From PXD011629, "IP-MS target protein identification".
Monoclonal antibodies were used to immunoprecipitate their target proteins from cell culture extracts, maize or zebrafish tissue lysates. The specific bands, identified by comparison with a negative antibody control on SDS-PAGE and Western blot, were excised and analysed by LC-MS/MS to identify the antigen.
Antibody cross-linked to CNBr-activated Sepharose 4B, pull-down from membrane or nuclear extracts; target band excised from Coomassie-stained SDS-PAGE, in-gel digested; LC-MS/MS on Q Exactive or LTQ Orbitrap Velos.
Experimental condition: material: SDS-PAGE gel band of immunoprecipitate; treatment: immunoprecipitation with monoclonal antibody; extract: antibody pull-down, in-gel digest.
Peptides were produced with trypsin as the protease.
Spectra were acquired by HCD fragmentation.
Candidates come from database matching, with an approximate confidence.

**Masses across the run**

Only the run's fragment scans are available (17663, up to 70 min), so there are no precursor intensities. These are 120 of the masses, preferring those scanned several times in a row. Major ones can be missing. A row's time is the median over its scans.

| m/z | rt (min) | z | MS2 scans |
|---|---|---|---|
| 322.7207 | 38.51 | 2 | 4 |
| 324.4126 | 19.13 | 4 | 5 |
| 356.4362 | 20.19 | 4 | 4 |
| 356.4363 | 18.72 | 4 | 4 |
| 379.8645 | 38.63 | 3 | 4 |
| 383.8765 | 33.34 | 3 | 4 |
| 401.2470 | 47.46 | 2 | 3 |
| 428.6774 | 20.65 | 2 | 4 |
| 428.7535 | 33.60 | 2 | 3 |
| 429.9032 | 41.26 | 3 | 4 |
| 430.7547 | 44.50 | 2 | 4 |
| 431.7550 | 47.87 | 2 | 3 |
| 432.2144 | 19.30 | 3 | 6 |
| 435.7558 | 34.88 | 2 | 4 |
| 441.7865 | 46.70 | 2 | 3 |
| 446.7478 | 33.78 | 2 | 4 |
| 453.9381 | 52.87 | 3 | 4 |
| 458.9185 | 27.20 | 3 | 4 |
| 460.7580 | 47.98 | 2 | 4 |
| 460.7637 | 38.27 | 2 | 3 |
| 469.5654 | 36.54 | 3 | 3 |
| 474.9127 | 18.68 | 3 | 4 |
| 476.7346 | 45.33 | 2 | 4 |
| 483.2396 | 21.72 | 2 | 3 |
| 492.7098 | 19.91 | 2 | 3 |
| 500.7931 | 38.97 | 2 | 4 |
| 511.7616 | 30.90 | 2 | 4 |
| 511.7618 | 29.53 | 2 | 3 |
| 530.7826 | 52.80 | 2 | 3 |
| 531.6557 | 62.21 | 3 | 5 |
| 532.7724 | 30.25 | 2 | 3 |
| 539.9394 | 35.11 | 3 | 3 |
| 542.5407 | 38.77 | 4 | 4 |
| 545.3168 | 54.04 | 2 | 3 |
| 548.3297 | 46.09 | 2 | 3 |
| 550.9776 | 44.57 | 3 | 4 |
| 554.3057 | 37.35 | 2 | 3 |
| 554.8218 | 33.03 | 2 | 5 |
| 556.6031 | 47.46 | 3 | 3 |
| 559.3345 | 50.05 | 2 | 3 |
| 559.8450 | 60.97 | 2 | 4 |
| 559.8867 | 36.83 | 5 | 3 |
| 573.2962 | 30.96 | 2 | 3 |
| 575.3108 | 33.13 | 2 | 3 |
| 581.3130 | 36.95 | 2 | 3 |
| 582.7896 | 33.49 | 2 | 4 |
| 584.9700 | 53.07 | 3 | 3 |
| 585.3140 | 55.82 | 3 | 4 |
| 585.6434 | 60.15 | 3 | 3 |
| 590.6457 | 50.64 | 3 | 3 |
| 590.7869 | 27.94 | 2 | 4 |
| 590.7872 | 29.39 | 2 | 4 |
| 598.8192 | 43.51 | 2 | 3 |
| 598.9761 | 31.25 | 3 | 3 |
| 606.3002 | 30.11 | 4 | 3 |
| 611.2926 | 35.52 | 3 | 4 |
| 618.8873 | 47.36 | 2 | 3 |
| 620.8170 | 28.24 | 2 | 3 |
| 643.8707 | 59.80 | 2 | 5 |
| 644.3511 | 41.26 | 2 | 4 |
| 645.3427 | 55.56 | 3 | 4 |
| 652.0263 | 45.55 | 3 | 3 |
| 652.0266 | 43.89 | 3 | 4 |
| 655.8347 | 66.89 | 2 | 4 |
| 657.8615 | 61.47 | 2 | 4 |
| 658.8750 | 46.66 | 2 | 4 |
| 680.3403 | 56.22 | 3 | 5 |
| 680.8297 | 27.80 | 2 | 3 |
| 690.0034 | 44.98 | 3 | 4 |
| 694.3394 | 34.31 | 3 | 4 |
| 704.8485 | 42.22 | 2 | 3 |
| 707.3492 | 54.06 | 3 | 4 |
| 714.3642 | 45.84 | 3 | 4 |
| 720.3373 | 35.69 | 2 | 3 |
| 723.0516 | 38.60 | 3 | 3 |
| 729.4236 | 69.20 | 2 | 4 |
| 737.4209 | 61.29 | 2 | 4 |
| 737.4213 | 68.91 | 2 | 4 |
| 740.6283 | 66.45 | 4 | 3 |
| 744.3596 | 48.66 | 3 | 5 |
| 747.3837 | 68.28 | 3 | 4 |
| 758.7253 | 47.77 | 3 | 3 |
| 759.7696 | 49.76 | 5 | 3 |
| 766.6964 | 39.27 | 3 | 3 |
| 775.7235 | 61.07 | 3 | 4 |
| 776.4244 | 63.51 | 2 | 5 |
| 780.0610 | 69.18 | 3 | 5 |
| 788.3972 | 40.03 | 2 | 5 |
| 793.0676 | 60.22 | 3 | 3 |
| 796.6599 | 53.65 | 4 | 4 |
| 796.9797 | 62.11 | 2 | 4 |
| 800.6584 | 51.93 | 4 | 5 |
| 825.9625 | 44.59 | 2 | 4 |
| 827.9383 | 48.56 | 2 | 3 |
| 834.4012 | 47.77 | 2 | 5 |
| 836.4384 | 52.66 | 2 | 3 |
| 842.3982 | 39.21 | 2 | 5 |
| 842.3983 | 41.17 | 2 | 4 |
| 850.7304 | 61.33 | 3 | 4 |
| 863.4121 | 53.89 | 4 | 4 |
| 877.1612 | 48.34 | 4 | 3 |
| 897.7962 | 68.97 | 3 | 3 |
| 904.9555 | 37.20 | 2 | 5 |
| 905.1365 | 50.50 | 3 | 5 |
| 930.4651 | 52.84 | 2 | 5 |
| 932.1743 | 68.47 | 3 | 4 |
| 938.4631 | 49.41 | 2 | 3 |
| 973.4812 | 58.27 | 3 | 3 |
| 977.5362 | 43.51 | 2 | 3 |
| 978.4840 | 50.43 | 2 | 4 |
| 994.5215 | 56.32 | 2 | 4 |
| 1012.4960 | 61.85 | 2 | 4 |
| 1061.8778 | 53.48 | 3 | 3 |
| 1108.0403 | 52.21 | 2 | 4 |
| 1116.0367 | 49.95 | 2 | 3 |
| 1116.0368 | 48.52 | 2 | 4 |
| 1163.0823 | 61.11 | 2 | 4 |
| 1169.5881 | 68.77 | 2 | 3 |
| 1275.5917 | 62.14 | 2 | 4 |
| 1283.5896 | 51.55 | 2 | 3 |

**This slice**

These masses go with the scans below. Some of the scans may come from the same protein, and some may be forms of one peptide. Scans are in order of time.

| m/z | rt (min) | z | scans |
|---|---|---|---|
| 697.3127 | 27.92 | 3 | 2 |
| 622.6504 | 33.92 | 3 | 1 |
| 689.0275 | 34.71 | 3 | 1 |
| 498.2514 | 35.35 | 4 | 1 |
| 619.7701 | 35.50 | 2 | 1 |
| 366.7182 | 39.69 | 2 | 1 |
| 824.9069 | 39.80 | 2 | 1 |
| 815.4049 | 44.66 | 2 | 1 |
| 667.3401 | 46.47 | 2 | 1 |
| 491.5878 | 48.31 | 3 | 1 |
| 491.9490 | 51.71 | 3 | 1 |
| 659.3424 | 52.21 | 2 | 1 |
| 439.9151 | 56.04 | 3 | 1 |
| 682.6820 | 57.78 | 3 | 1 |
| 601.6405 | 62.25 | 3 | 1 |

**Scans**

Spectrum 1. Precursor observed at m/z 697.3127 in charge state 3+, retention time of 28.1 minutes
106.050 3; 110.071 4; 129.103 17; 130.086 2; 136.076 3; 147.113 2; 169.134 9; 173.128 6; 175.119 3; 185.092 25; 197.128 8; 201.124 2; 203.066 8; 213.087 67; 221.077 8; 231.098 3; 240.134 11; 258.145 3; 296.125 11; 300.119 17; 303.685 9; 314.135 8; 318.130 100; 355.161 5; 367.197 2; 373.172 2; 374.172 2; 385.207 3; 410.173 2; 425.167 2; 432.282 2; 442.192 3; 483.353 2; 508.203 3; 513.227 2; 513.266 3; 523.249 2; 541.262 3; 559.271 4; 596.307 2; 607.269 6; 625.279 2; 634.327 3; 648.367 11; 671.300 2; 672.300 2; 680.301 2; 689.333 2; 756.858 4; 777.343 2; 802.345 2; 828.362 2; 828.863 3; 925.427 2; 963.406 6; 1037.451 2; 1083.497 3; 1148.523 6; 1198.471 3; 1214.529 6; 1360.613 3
Candidate: EKDSVMSAN[Deamidated]GKPDPDTVPDS
Confidence: 0.98
Source protein: Large ribosomal subunit protein uL10m (MRPL10, Q7Z7H8, Homo sapiens)
Peak assignments:
  318.130 y3
  213.087 int(PD)
  185.092 int(PD-CO)
  300.119 y3-H2O
  296.125 int(PDT-H2O)
  240.134 b2-H2O
  169.134 int(VP-CO)
  203.066 y2-H2O
  314.135 int(PDT)
  197.128 int(VP)
  221.077 y2
  1148.523 b11
  963.406 b9
  173.128 int(TV-CO)
  355.161 b3-H2O
  559.271 b5
  442.192 b4-H2O
  1360.613 b13
  828.863 b16-NH3++
  541.262 b5-H2O
  258.145 b2
  106.050 y1
  672.300 b6-H2O
  425.167 int(PDPD)
  625.279 int(PDPDTV)
  201.124 int(TV)
  828.362 b16-H2O++
  373.172 b3
  777.343 b7

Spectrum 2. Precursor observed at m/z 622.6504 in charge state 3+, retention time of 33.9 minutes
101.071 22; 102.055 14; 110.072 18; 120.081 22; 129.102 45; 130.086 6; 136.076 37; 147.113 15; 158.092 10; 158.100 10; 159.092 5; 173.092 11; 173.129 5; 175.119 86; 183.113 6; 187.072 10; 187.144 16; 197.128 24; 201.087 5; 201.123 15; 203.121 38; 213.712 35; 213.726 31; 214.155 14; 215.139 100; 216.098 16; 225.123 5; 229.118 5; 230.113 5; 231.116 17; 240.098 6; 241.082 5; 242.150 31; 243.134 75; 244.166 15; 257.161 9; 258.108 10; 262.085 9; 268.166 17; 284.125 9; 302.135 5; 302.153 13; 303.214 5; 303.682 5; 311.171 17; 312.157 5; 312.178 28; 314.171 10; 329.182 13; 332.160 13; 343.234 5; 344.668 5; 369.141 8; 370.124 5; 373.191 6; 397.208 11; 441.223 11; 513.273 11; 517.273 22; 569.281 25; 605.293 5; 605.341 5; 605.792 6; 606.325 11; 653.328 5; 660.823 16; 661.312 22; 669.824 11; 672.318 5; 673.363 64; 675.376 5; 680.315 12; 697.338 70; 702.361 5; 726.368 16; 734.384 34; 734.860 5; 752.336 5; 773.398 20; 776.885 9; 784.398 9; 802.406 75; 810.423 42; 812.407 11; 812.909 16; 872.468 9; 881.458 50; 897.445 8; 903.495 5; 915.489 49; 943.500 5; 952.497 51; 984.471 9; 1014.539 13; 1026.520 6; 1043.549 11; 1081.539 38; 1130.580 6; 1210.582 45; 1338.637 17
Candidate: LEATLQEEAAIQQEHR
Confidence: 0.99
Source protein: Mitochondrial proton/calcium exchanger protein (LETM1, O95202, Homo sapiens)
Peak assignments:
  215.139 a2
  175.119 y1
  243.134 b2
  697.338 y5
  952.497 y8
  881.458 y7
  1210.582 y10
  810.423 y6
  1081.539 y9
  242.150 int(LQ)
  312.178 y2
  569.281 y4
  101.071 Q immonium
  661.312 y11-NH3++
  110.072 H immonium
  1338.637 y11
  660.823 y11-H2O++
  812.909 y14++ M+1
  726.368 y12++
  102.055 E immonium
  214.155 int(LQ-CO)
  680.315 y5-NH3
  173.092 int(AT)
  397.208 b4-H2O
  812.407 y14++
  669.824 y11++
  441.223 y3
  258.108 int(QE)
  314.171 b3
  158.092 y1-NH3
  284.125 int(EAT-H2O)
  776.885 y13++
  605.792 y10++
  240.098 int(QE-H2O)
  225.123 b2-H2O
  201.087 int(EA)
  302.135 int(EAT)
  230.113 int(QE-CO)

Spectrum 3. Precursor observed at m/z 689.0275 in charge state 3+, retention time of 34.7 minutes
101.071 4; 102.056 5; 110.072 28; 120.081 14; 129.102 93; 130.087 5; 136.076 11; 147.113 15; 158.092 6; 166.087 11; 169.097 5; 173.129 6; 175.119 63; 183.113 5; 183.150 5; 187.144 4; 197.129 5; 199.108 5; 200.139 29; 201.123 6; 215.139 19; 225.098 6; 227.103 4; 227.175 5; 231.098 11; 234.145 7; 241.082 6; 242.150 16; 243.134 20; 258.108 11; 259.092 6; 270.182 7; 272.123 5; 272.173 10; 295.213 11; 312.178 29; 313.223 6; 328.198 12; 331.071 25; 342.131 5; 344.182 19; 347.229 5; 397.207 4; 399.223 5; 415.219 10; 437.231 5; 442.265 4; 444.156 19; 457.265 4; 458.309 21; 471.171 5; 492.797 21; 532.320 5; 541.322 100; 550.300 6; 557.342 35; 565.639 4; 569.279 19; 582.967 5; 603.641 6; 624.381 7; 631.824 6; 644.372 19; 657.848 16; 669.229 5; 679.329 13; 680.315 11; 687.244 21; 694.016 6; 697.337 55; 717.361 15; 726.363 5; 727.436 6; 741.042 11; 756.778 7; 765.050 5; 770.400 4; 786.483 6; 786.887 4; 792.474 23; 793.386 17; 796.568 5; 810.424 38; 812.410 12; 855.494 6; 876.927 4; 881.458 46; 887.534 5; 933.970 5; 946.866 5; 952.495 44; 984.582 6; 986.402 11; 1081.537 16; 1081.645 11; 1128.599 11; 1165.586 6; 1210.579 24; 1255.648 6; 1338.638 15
Compared with scan 2, the neutral mass is about 199.13 Da heavier. Recurring here: that scan's y6, y7, y8, y9, y10, y11, y12++ and y14++. Shifted by that mass: scan 2's b2 to 442.265 (b4 here).
Candidate: AKLEATLQEEAAIQQEHR
Confidence: 0.99
Source protein: Mitochondrial proton/calcium exchanger protein (LETM1, O95202, Homo sapiens)
Peak assignments:
  175.119 y1
  697.337 y5
  881.458 y7
  952.495 y8
  810.424 y6
  200.139 b2
  312.178 y2
  110.072 H immonium
  1210.579 y10
  569.279 y4
  1081.537 y9
  717.361 y12-H2O++
  1338.638 y11
  679.329 y5-H2O
  812.410 y14++
  680.315 y5-NH3
  295.213 b3-H2O
  415.219 int(LEAT)
  313.223 b3
  855.494 b8
  727.436 b7
  1255.648 b12
  158.092 y1-NH3
  102.056 E immonium
  183.113 b2-NH3
  272.123 int(EAA)
  726.363 y12++
  442.265 b4
  101.071 Q immonium
  876.927 y15++

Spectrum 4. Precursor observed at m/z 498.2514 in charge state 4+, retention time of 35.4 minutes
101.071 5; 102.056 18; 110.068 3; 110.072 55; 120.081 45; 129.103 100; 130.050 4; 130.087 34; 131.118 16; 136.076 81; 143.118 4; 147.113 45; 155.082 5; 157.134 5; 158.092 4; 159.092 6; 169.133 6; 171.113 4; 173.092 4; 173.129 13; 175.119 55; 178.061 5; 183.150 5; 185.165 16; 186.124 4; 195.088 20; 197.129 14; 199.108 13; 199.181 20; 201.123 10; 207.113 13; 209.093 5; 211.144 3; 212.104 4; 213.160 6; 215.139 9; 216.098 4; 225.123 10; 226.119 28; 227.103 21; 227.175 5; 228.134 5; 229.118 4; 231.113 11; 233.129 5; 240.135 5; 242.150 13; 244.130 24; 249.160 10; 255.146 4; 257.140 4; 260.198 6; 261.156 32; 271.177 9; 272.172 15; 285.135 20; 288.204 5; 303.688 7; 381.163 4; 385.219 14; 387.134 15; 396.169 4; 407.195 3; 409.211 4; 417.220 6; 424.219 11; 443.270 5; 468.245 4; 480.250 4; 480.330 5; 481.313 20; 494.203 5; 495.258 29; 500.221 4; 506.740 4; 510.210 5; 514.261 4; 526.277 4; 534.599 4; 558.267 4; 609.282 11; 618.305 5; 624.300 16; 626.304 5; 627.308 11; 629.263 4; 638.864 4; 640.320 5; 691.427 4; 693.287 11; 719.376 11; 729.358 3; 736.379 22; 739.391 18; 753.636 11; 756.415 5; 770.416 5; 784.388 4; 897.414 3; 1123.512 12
Candidate: LQFHNVKPEC[Carbamidomethyl]LEAYNK
Confidence: 0.98
Source protein: Protein NipSnap homolog 2 (NIPSNAP2, O75323, Homo sapiens)
Peak assignments:
  129.103 y1-H2O
  136.076 Y immonium
  110.072 H immonium
  147.113 y1
  120.081 F immonium
  130.087 y1-NH3
  261.156 y2
  495.258 y4
  244.130 y2-NH3
  739.391 b6
  102.056 E immonium
  624.300 y5
  387.134 int(PEC[Carbamidomethyl])
  242.150 b2
  1123.512 y9
  719.376 y6-H2O
  627.308 b10++
  424.219 y3
  225.123 b2-NH3
  101.071 Q immonium
  626.304 y10++
  640.320 b5
  618.305 b10-H2O++
  629.263 int(PEC[Carbamidomethyl]LE)
  534.599 y13+++
  526.277 b4
  500.221 int(PEC[Carbamidomethyl]L)
  407.195 y3-NH3
  897.414 y7

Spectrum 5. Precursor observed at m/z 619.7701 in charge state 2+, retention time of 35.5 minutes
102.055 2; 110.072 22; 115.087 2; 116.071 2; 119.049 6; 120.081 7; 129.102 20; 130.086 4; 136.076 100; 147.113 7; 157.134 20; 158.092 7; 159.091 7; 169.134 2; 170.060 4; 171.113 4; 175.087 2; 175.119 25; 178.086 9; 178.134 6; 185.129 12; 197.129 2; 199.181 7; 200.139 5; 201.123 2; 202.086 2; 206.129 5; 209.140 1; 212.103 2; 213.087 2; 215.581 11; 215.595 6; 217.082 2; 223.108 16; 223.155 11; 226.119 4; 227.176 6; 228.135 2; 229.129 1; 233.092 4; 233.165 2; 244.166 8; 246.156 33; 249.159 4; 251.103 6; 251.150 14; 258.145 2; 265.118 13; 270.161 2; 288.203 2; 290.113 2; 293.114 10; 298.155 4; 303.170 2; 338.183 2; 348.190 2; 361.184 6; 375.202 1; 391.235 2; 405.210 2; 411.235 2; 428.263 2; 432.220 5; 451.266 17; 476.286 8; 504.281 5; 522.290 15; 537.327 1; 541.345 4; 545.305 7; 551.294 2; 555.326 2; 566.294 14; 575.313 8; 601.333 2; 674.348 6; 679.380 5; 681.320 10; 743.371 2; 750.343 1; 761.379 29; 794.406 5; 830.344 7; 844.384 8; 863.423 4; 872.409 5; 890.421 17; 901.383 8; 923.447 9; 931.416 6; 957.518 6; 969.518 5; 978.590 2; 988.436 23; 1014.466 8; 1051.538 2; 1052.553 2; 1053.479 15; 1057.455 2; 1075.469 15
Candidate: YSGSYN[Deamidated]DYLR
Confidence: 0.99
Source protein: RNA-binding protein 14 (RBM14, Q96PK6, Homo sapiens)
Peak assignments:
  136.076 Y immonium
  175.119 y1
  988.436 y8
  451.266 y3
  223.108 a2
  1075.469 y9
  566.294 y4
  681.320 y5
  844.384 y6
  158.092 y1-NH3
  931.416 y7
  251.103 b2
  233.092 b2-H2O
  290.113 b3-H2O
  1057.455 y9-H2O
  288.203 y2

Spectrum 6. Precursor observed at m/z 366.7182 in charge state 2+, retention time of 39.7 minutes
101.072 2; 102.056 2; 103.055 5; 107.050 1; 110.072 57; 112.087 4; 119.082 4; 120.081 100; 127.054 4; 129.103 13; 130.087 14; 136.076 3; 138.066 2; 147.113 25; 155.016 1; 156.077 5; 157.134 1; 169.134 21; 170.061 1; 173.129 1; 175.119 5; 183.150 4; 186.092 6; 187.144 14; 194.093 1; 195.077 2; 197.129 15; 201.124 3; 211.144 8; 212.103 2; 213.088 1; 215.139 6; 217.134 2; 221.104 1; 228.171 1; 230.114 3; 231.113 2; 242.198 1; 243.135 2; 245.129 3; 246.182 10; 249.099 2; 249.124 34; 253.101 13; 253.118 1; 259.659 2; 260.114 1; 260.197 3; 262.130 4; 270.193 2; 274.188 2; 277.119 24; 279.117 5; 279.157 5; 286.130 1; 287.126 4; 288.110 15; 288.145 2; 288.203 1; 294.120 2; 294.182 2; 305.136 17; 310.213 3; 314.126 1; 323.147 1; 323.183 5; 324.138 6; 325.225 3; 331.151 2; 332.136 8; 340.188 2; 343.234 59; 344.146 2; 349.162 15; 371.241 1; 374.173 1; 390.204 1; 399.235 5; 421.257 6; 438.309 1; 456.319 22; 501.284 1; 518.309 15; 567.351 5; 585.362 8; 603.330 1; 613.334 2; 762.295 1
Candidate: no peptide assigned

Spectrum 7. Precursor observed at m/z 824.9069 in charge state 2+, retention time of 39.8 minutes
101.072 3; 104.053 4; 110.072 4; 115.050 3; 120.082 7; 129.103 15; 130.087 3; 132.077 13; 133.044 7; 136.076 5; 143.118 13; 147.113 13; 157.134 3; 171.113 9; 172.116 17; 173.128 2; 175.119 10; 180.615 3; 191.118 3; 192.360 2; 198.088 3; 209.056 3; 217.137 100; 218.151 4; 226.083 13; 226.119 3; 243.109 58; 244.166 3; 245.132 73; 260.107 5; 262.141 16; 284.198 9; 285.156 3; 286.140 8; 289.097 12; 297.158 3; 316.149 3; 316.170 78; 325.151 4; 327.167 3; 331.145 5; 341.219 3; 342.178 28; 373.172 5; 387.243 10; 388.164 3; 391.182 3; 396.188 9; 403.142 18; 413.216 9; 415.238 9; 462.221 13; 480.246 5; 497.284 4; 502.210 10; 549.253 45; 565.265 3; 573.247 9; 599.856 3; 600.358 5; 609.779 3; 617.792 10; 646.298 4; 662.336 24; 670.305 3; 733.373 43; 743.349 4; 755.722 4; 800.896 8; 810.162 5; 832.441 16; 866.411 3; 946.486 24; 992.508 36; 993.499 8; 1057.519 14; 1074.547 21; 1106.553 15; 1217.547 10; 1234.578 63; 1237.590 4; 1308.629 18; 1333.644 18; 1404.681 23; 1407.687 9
Candidate: MIAVC[Carbamidomethyl]QNVALSAEDK
Confidence: 0.99
Source protein: Large ribosomal subunit protein uL10m (MRPL10, Q7Z7H8, Homo sapiens)
Peak assignments:
  217.137 a2
  316.170 b3
  245.132 b2
  1234.578 y11
  243.109 int(QN)
  549.253 y5
  733.373 y7
  342.178 int(QNV)
  946.486 y9
  662.336 y6
  1404.681 y13
  1074.547 y10
  1333.644 y12
  403.142 int(C[Carbamidomethyl]QN)
  262.141 y2
  832.441 y8
  129.103 y1-H2O
  1057.519 y10-NH3
  143.118 int(AV-CO)
  462.221 y4
  147.113 y1
  289.097 int(C[Carbamidomethyl]Q)
  617.792 y11++
  1217.547 y11-NH3
  387.243 a4
  502.210 int(VC[Carbamidomethyl]QN)
  171.113 int(AV)
  415.238 b4
  413.216 int(QNVA)
  284.198 int(IAV)
  133.044 C(cam) immonium
  331.145 int(AVC[Carbamidomethyl])
  373.172 y3-H2O
  260.107 int(VC[Carbamidomethyl])
  104.053 M immonium
  130.087 y1-NH3
  285.156 int(NVA)
  388.164 int(VC[Carbamidomethyl]Q)
  391.182 y3
  101.072 Q immonium

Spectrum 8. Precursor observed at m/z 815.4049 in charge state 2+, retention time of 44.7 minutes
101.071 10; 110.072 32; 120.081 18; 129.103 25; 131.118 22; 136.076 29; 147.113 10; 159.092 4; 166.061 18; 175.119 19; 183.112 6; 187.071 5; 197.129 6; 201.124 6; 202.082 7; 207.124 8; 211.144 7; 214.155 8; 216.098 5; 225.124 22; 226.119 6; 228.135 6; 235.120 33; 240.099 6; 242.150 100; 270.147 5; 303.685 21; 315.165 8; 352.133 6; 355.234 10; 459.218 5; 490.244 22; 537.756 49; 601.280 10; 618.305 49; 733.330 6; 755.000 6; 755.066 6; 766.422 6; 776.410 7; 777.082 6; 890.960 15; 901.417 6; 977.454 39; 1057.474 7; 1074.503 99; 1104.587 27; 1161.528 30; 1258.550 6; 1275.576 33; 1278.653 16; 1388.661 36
Candidate: LQINSPPFDQPMSR
Confidence: 0.99
Source protein: Cyclin-dependent kinase 17 (CDK17, Q00537, Homo sapiens)
Peak assignments:
  242.150 b2
  1074.503 y9
  537.756 y9++
  618.305 y5
  977.454 y8
  1388.661 y12
  1275.576 y11
  1161.528 y10
  490.244 y4
  225.124 b2-NH3
  175.119 y1
  120.081 F immonium
  355.234 b3
  601.280 y5-NH3
  101.071 Q immonium
  214.155 a2
  315.165 int(INS)
  1057.474 y9-NH3
  202.082 int(NS)
  226.119 int(QP)
  733.330 y6
  228.135 int(IN)
  1258.550 y11-NH3

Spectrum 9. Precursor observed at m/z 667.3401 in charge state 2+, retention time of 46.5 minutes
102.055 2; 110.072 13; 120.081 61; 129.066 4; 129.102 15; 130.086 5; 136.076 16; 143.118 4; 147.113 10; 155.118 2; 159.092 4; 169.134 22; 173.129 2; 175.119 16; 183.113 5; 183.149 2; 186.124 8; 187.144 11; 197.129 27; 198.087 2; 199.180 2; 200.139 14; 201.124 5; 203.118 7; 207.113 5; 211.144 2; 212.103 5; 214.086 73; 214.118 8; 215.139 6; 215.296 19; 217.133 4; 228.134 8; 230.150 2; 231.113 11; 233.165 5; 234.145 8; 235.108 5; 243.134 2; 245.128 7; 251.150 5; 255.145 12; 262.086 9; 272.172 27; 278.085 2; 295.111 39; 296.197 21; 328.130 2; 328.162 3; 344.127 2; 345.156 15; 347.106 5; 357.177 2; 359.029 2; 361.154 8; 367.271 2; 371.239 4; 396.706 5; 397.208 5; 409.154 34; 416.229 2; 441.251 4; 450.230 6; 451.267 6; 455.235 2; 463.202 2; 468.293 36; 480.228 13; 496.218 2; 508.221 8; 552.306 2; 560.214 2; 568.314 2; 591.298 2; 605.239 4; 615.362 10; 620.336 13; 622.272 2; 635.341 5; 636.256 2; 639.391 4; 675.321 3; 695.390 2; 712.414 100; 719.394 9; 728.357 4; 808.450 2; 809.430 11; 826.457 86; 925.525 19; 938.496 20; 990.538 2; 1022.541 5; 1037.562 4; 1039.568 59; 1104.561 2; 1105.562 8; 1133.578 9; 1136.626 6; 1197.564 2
Candidate: FM[Oxidation]NVNPFPVPR
Confidence: 0.99
Source protein: Evolutionarily conserved signaling intermediate in Toll pathway, mitochondrial (ECSIT, Q9BQ95, Homo sapiens)
Peak assignments:
  712.414 y6
  826.457 y7
  120.081 F immonium
  1039.568 y9
  295.111 b2
  468.293 y4
  409.154 b3
  197.129 int(PV)
  272.172 y2
  169.134 int(PV-CO)
  925.525 y8
  175.119 y1
  345.156 b3-CH4SO
  480.228 a4
  255.145 y2-NH3
  809.430 y7-NH3
  231.113 b2-CH4SO
  615.362 y5
  262.086 int(M[Oxidation]N)
  361.154 int(M[Oxidation]NV)
  214.118 int(NV)
  508.221 b4
  186.124 int(NV-CO)
  245.128 int(PF)
  451.267 y4-NH3
  635.341 prec-CH4SO++
  1022.541 y9-NH3
  212.103 int(NP)
  371.239 y3
  441.251 int(PFPV)
  605.239 b5-NH3
  217.133 int(PF-CO)
  328.162 int(NVN)
  695.390 y6-NH3

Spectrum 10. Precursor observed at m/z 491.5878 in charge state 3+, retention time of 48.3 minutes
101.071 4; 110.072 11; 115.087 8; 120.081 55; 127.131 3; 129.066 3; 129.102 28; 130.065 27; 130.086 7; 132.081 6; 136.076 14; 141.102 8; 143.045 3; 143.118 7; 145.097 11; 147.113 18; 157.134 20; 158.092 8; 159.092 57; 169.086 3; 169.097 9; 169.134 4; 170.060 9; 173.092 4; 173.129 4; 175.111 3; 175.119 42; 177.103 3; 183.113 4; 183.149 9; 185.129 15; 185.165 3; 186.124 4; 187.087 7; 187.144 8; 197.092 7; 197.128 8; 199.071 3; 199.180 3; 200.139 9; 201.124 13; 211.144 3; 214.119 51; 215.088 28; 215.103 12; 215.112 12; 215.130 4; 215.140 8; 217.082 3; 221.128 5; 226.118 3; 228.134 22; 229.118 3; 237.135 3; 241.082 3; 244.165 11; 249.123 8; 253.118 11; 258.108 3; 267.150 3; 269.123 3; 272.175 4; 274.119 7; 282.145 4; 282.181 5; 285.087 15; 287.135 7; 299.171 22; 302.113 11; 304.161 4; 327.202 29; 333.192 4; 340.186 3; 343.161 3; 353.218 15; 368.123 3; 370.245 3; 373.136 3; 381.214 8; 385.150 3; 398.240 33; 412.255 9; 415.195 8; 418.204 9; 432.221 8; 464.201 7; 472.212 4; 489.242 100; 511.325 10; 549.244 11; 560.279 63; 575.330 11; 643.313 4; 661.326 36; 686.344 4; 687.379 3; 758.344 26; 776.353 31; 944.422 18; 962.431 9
Candidate: VNLAIWDTAGQER
Confidence: 0.99
Source protein: Ras-related protein Rab-21 (RAB21, Q9UL25, Homo sapiens)
Peak assignments:
  489.242 y4
  560.279 y5
  159.092 W immonium
  214.119 b2
  175.119 y1
  661.326 y6
  398.240 b4
  776.353 y7
  327.202 b3
  758.344 y7-H2O
  299.171 int(NLA)
  228.134 int(NL)
  157.134 int(LA-CO)
  944.422 y8-H2O
  185.129 int(LA)
  302.113 int(WD)
  145.097 int(TA-CO)
  511.325 b5
  200.139 int(NL-CO)
  962.431 y8
  412.255 int(NLAI)
  432.221 y3
  158.092 y1-NH3
  381.214 b4-NH3
  415.195 y3-NH3
  274.119 int(WD-CO)
  287.135 y2-NH3
  197.092 b2-NH3
  643.313 y6-H2O
  304.161 y2
  101.071 Q immonium
  472.212 y4-NH3
  173.092 int(TA)
  186.124 a2
  129.066 int(AG)
  370.245 a4
  258.108 int(QE)
  199.071 int(DT-H2O)
  217.082 int(DT)

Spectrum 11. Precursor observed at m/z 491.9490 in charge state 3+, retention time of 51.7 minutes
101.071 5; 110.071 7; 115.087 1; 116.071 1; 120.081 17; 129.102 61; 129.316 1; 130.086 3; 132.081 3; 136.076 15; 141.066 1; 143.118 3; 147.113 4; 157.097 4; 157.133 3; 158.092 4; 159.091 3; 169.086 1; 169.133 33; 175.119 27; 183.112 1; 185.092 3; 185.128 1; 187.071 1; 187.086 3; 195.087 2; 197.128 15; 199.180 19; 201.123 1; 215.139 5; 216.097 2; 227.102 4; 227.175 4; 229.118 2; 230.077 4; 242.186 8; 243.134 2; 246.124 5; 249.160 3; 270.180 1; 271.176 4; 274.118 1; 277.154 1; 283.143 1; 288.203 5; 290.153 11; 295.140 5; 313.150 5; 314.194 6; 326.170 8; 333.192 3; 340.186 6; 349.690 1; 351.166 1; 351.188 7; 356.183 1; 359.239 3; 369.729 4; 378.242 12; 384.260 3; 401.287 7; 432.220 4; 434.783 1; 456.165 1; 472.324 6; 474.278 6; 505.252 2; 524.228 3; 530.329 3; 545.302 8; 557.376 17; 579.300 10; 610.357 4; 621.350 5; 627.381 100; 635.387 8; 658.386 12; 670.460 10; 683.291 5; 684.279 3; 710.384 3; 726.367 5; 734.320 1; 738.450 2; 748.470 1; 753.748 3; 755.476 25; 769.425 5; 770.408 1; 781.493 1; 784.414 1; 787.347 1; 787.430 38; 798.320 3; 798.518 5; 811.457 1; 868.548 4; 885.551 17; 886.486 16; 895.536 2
Candidate: RGHIDFIYLALR
Confidence: 0.99
Source protein: Evolutionarily conserved signaling intermediate in Toll pathway, mitochondrial (ECSIT, Q9BQ95, Homo sapiens)
Peak assignments:
  175.119 y1
  120.081 F immonium
  136.076 Y immonium
  290.153 b5++
  579.300 b5
  635.387 y5
  110.071 H immonium
  351.188 b3
  472.324 y4
  288.203 y2
  726.367 b6
  158.092 y1-NH3
  271.176 y2-NH3
  359.239 y3
  895.536 y7
  748.470 y6

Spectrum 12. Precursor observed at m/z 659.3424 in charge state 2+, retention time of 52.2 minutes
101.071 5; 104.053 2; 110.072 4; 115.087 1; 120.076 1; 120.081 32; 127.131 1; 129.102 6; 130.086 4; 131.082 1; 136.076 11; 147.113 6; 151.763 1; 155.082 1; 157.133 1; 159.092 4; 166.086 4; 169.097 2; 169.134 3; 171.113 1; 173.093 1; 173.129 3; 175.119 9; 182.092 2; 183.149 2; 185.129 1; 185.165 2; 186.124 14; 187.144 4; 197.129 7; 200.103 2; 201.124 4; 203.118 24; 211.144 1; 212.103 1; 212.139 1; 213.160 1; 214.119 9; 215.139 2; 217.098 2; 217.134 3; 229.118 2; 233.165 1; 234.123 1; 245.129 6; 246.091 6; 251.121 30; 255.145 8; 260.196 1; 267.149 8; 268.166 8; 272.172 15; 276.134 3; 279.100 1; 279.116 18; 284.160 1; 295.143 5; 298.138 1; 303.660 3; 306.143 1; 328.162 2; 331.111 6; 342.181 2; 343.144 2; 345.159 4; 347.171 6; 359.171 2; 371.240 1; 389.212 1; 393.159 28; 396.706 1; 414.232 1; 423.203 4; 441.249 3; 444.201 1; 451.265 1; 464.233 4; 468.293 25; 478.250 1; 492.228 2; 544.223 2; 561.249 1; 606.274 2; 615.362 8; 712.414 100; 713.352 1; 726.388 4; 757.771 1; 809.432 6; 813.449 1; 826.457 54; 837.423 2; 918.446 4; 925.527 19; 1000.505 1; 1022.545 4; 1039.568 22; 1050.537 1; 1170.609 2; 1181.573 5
Compared with scan 9, the neutral mass is about 16.00 Da lighter. Recurring here: that scan's y2, y3, y4, y5, y6, y7, y8 and y9. Shifted by that mass: that scan's b2 to 279.116, b3 to 393.159, b4 to 492.228.
Candidate: FMNVNPFPVPR
Confidence: 0.99
Source protein: Evolutionarily conserved signaling intermediate in Toll pathway, mitochondrial (ECSIT, Q9BQ95, Homo sapiens)
Peak assignments:
  712.414 y6
  826.457 y7
  120.081 F immonium
  251.121 a2
  393.159 b3
  468.293 y4
  1039.568 y9
  925.527 y8
  279.116 b2
  272.172 y2
  186.124 int(NV-CO)
  175.119 y1
  214.119 int(NV)
  255.145 y2-NH3
  615.362 y5
  197.129 int(PV)
  246.091 int(MN)
  809.432 y7-NH3
  245.129 int(PF)
  464.233 a4
  345.159 int(MNV)
  1022.545 y9-NH3
  441.249 int(PFPV)
  217.134 int(PF-CO)
  169.134 int(PV-CO)
  328.162 int(NVN)
  359.171 int(NPF)
  606.274 b5
  492.228 b4
  342.181 int(PFP)
  104.053 M immonium
  1170.609 y10
  451.265 y4-NH3
  212.103 int(NP)
  371.240 y3

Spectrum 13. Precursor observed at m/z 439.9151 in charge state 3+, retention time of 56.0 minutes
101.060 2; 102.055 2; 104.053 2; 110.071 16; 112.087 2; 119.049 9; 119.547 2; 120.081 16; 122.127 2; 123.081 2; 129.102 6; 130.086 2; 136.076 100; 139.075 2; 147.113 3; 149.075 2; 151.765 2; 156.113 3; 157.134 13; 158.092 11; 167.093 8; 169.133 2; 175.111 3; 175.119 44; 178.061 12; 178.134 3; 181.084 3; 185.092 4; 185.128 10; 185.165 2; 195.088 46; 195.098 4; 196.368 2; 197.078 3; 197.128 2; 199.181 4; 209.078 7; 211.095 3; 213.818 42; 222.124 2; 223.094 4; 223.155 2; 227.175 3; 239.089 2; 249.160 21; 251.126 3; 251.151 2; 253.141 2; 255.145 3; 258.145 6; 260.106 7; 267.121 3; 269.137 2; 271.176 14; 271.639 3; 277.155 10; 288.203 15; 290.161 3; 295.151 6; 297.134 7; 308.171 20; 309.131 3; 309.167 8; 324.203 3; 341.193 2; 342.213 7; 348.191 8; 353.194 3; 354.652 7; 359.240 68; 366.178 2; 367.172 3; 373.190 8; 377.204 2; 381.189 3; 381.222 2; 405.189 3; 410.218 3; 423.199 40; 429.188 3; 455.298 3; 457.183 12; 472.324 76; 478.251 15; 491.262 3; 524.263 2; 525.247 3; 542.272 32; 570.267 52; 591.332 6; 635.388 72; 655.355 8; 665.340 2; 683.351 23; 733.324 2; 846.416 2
Compared with scan 11, the neutral mass is about 156.10 Da lighter. Shared peaks include scan 11's y1, y2, y3, y4 and y5. Shifted by that mass: that scan's b3 to 195.088 (b2 here), b5 to 423.199 (b4 here), b6 to 570.267 (b5 here).
Candidate: GHIDFIYLALR
Confidence: 0.99
Source protein: Evolutionarily conserved signaling intermediate in Toll pathway, mitochondrial (ECSIT, Q9BQ95, Homo sapiens)
Peak assignments:
  136.076 Y immonium
  472.324 y4
  635.388 y5
  359.240 y3
  570.267 b5
  195.088 b2
  175.119 y1
  423.199 b4
  542.272 a5
  683.351 b6
  249.160 int(IY-CO)
  308.171 b3
  110.071 H immonium
  120.081 F immonium
  288.203 y2
  271.176 y2-NH3
  157.134 int(LA-CO)
  158.092 y1-NH3
  185.128 int(LA)
  277.155 int(IY)
  167.093 a2
  348.191 int(YLA)
  655.355 a6
  342.213 y3-NH3
  290.161 b3-H2O
  455.298 y4-NH3
  405.189 b4-H2O
  112.087 R-NH3 immonium
  366.178 int(HID)
  665.340 b6-H2O
  846.416 b7
  251.151 int(HI)
  223.155 int(HI-CO)

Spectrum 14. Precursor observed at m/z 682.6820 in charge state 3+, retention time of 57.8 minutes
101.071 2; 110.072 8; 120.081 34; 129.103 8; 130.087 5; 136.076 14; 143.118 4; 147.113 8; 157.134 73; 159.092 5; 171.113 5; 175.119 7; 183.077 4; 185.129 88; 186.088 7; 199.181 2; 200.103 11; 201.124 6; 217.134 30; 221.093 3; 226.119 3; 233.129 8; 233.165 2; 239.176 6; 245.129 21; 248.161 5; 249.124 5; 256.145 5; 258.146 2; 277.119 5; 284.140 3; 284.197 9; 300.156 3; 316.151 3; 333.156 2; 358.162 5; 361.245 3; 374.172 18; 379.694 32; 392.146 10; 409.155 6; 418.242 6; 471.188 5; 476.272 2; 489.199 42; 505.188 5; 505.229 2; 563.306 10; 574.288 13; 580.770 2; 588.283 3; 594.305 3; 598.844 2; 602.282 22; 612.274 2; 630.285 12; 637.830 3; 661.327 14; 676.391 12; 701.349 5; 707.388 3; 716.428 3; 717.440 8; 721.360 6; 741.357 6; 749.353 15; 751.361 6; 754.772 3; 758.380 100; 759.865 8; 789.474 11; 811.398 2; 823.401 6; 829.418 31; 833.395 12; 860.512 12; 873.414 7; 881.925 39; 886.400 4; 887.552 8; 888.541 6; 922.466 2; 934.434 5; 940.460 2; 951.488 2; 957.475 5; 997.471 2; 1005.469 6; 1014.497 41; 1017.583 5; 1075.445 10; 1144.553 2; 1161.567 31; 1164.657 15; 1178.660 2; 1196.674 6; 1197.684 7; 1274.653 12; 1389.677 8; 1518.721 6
Candidate: ALVPFEDLFGQAPGGERDK
Confidence: 0.99
Source protein: Evolutionarily conserved signaling intermediate in Toll pathway, mitochondrial (ECSIT, Q9BQ95, Homo sapiens)
Peak assignments:
  758.380 y7
  185.129 b2
  157.134 a2
  489.199 int(PFED)
  1014.497 y10
  881.925 y16++
  120.081 F immonium
  379.694 y7++
  829.418 y8
  1161.567 y11
  217.134 int(PF-CO)
  602.282 int(PFEDL)
  245.129 int(PF)
  374.172 int(PFE)
  749.353 int(PFEDLF)
  661.327 y6
  1274.653 y12
  833.395 y15++
  200.103 int(QA)
  392.146 int(FED)
  284.197 b3
  129.103 y1-H2O
  759.865 y14++
  147.113 y1
  1389.677 y13
  873.414 y16-NH3++
  186.088 int(GQ)
  418.242 y3
  741.357 y7-NH3
  1518.721 y14
  277.119 int(FE)
  358.162 int(EDL)
  130.087 y1-NH3
  957.475 y9
  249.124 int(FE-CO)
  637.830 y12++
  588.283 y16+++
  226.119 int(APG)
  612.274 int(PGGERD)
  101.071 Q immonium
  997.471 y10-NH3
  505.229 int(FEDL)
  333.156 int(FGQ)

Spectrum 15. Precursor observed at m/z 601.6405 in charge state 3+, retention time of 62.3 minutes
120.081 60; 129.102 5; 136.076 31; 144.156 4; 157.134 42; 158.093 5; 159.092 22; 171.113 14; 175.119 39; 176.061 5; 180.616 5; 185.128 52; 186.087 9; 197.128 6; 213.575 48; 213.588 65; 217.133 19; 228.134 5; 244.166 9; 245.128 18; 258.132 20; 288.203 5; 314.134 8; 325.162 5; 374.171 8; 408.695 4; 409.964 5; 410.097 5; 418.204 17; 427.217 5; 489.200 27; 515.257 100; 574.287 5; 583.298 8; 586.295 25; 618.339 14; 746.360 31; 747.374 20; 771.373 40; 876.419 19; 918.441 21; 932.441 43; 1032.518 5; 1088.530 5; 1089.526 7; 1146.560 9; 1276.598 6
Against scan 14, this peptide measures about 243.12 Da lighter. The peaks in common include that scan's b2. Shifted by that mass, divided by the ion's charge: that scan's y3 to 175.119 (y1 here), y6 to 418.204 (y4 here), y7 to 515.257 (y5 here), y7++ to 258.132 (y5++ here), y8 to 586.295 (y6 here).
Candidate: ALVPFEDLFGQAPGGER
Confidence: 0.99
Source protein: Evolutionarily conserved signaling intermediate in Toll pathway, mitochondrial (ECSIT, Q9BQ95, Homo sapiens)
Peak assignments:
  515.257 y5
  120.081 F immonium
  185.128 b2
  157.134 a2
  771.373 y8
  175.119 y1
  489.200 int(PFED)
  586.295 y6
  918.441 y9
  258.132 y5++
  217.133 int(PF-CO)
  245.128 int(PF)
  418.204 y4
  1146.560 y11
  186.087 int(GQ)
  374.171 int(PFE)
  197.128 int(VP)
  158.093 y1-NH3

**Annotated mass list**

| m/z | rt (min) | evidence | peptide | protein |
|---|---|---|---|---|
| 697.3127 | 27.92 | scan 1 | EKDSVMSAN[Deamidated]GKPDPDTVPDS | MRPL10 |
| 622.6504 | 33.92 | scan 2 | LEATLQEEAAIQQEHR | LETM1 |
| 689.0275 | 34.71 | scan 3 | AKLEATLQEEAAIQQEHR | LETM1 |
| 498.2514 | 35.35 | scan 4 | LQFHNVKPEC[Carbamidomethyl]LEAYNK | NIPSNAP2 |
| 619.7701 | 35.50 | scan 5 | YSGSYN[Deamidated]DYLR | RBM14 |
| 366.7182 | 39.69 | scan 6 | unlabelled | - |
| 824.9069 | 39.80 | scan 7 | MIAVC[Carbamidomethyl]QNVALSAEDK | MRPL10 |
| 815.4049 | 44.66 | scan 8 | LQINSPPFDQPMSR | CDK17 |
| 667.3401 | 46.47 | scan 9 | FM[Oxidation]NVNPFPVPR | ECSIT |
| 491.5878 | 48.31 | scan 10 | VNLAIWDTAGQER | RAB21 |
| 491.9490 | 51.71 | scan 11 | RGHIDFIYLALR | ECSIT |
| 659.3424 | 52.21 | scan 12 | FMNVNPFPVPR | ECSIT |
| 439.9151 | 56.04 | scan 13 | GHIDFIYLALR | ECSIT |
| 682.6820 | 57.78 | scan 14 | ALVPFEDLFGQAPGGERDK | ECSIT |
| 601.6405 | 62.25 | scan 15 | ALVPFEDLFGQAPGGER | ECSIT |

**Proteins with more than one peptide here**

- Scans 1 and 7: 2 peptides of Large ribosomal subunit protein uL10m (MRPL10, Q7Z7H8, Homo sapiens). These scans cover residues 95-109 and 242-261 of its 261 residues.
- Scans 2 and 3: 2 peptides of Mitochondrial proton/calcium exchanger protein (LETM1, O95202, Homo sapiens). These scans cover residues 464-481 of its 739 residues.
- Scans 9, 11, 12, 13, 14 and 15: 5 peptides of Evolutionarily conserved signaling intermediate in Toll pathway, mitochondrial (ECSIT, Q9BQ95, Homo sapiens). These scans cover residues 68-86, 104-115 and 207-217 of its 431 residues.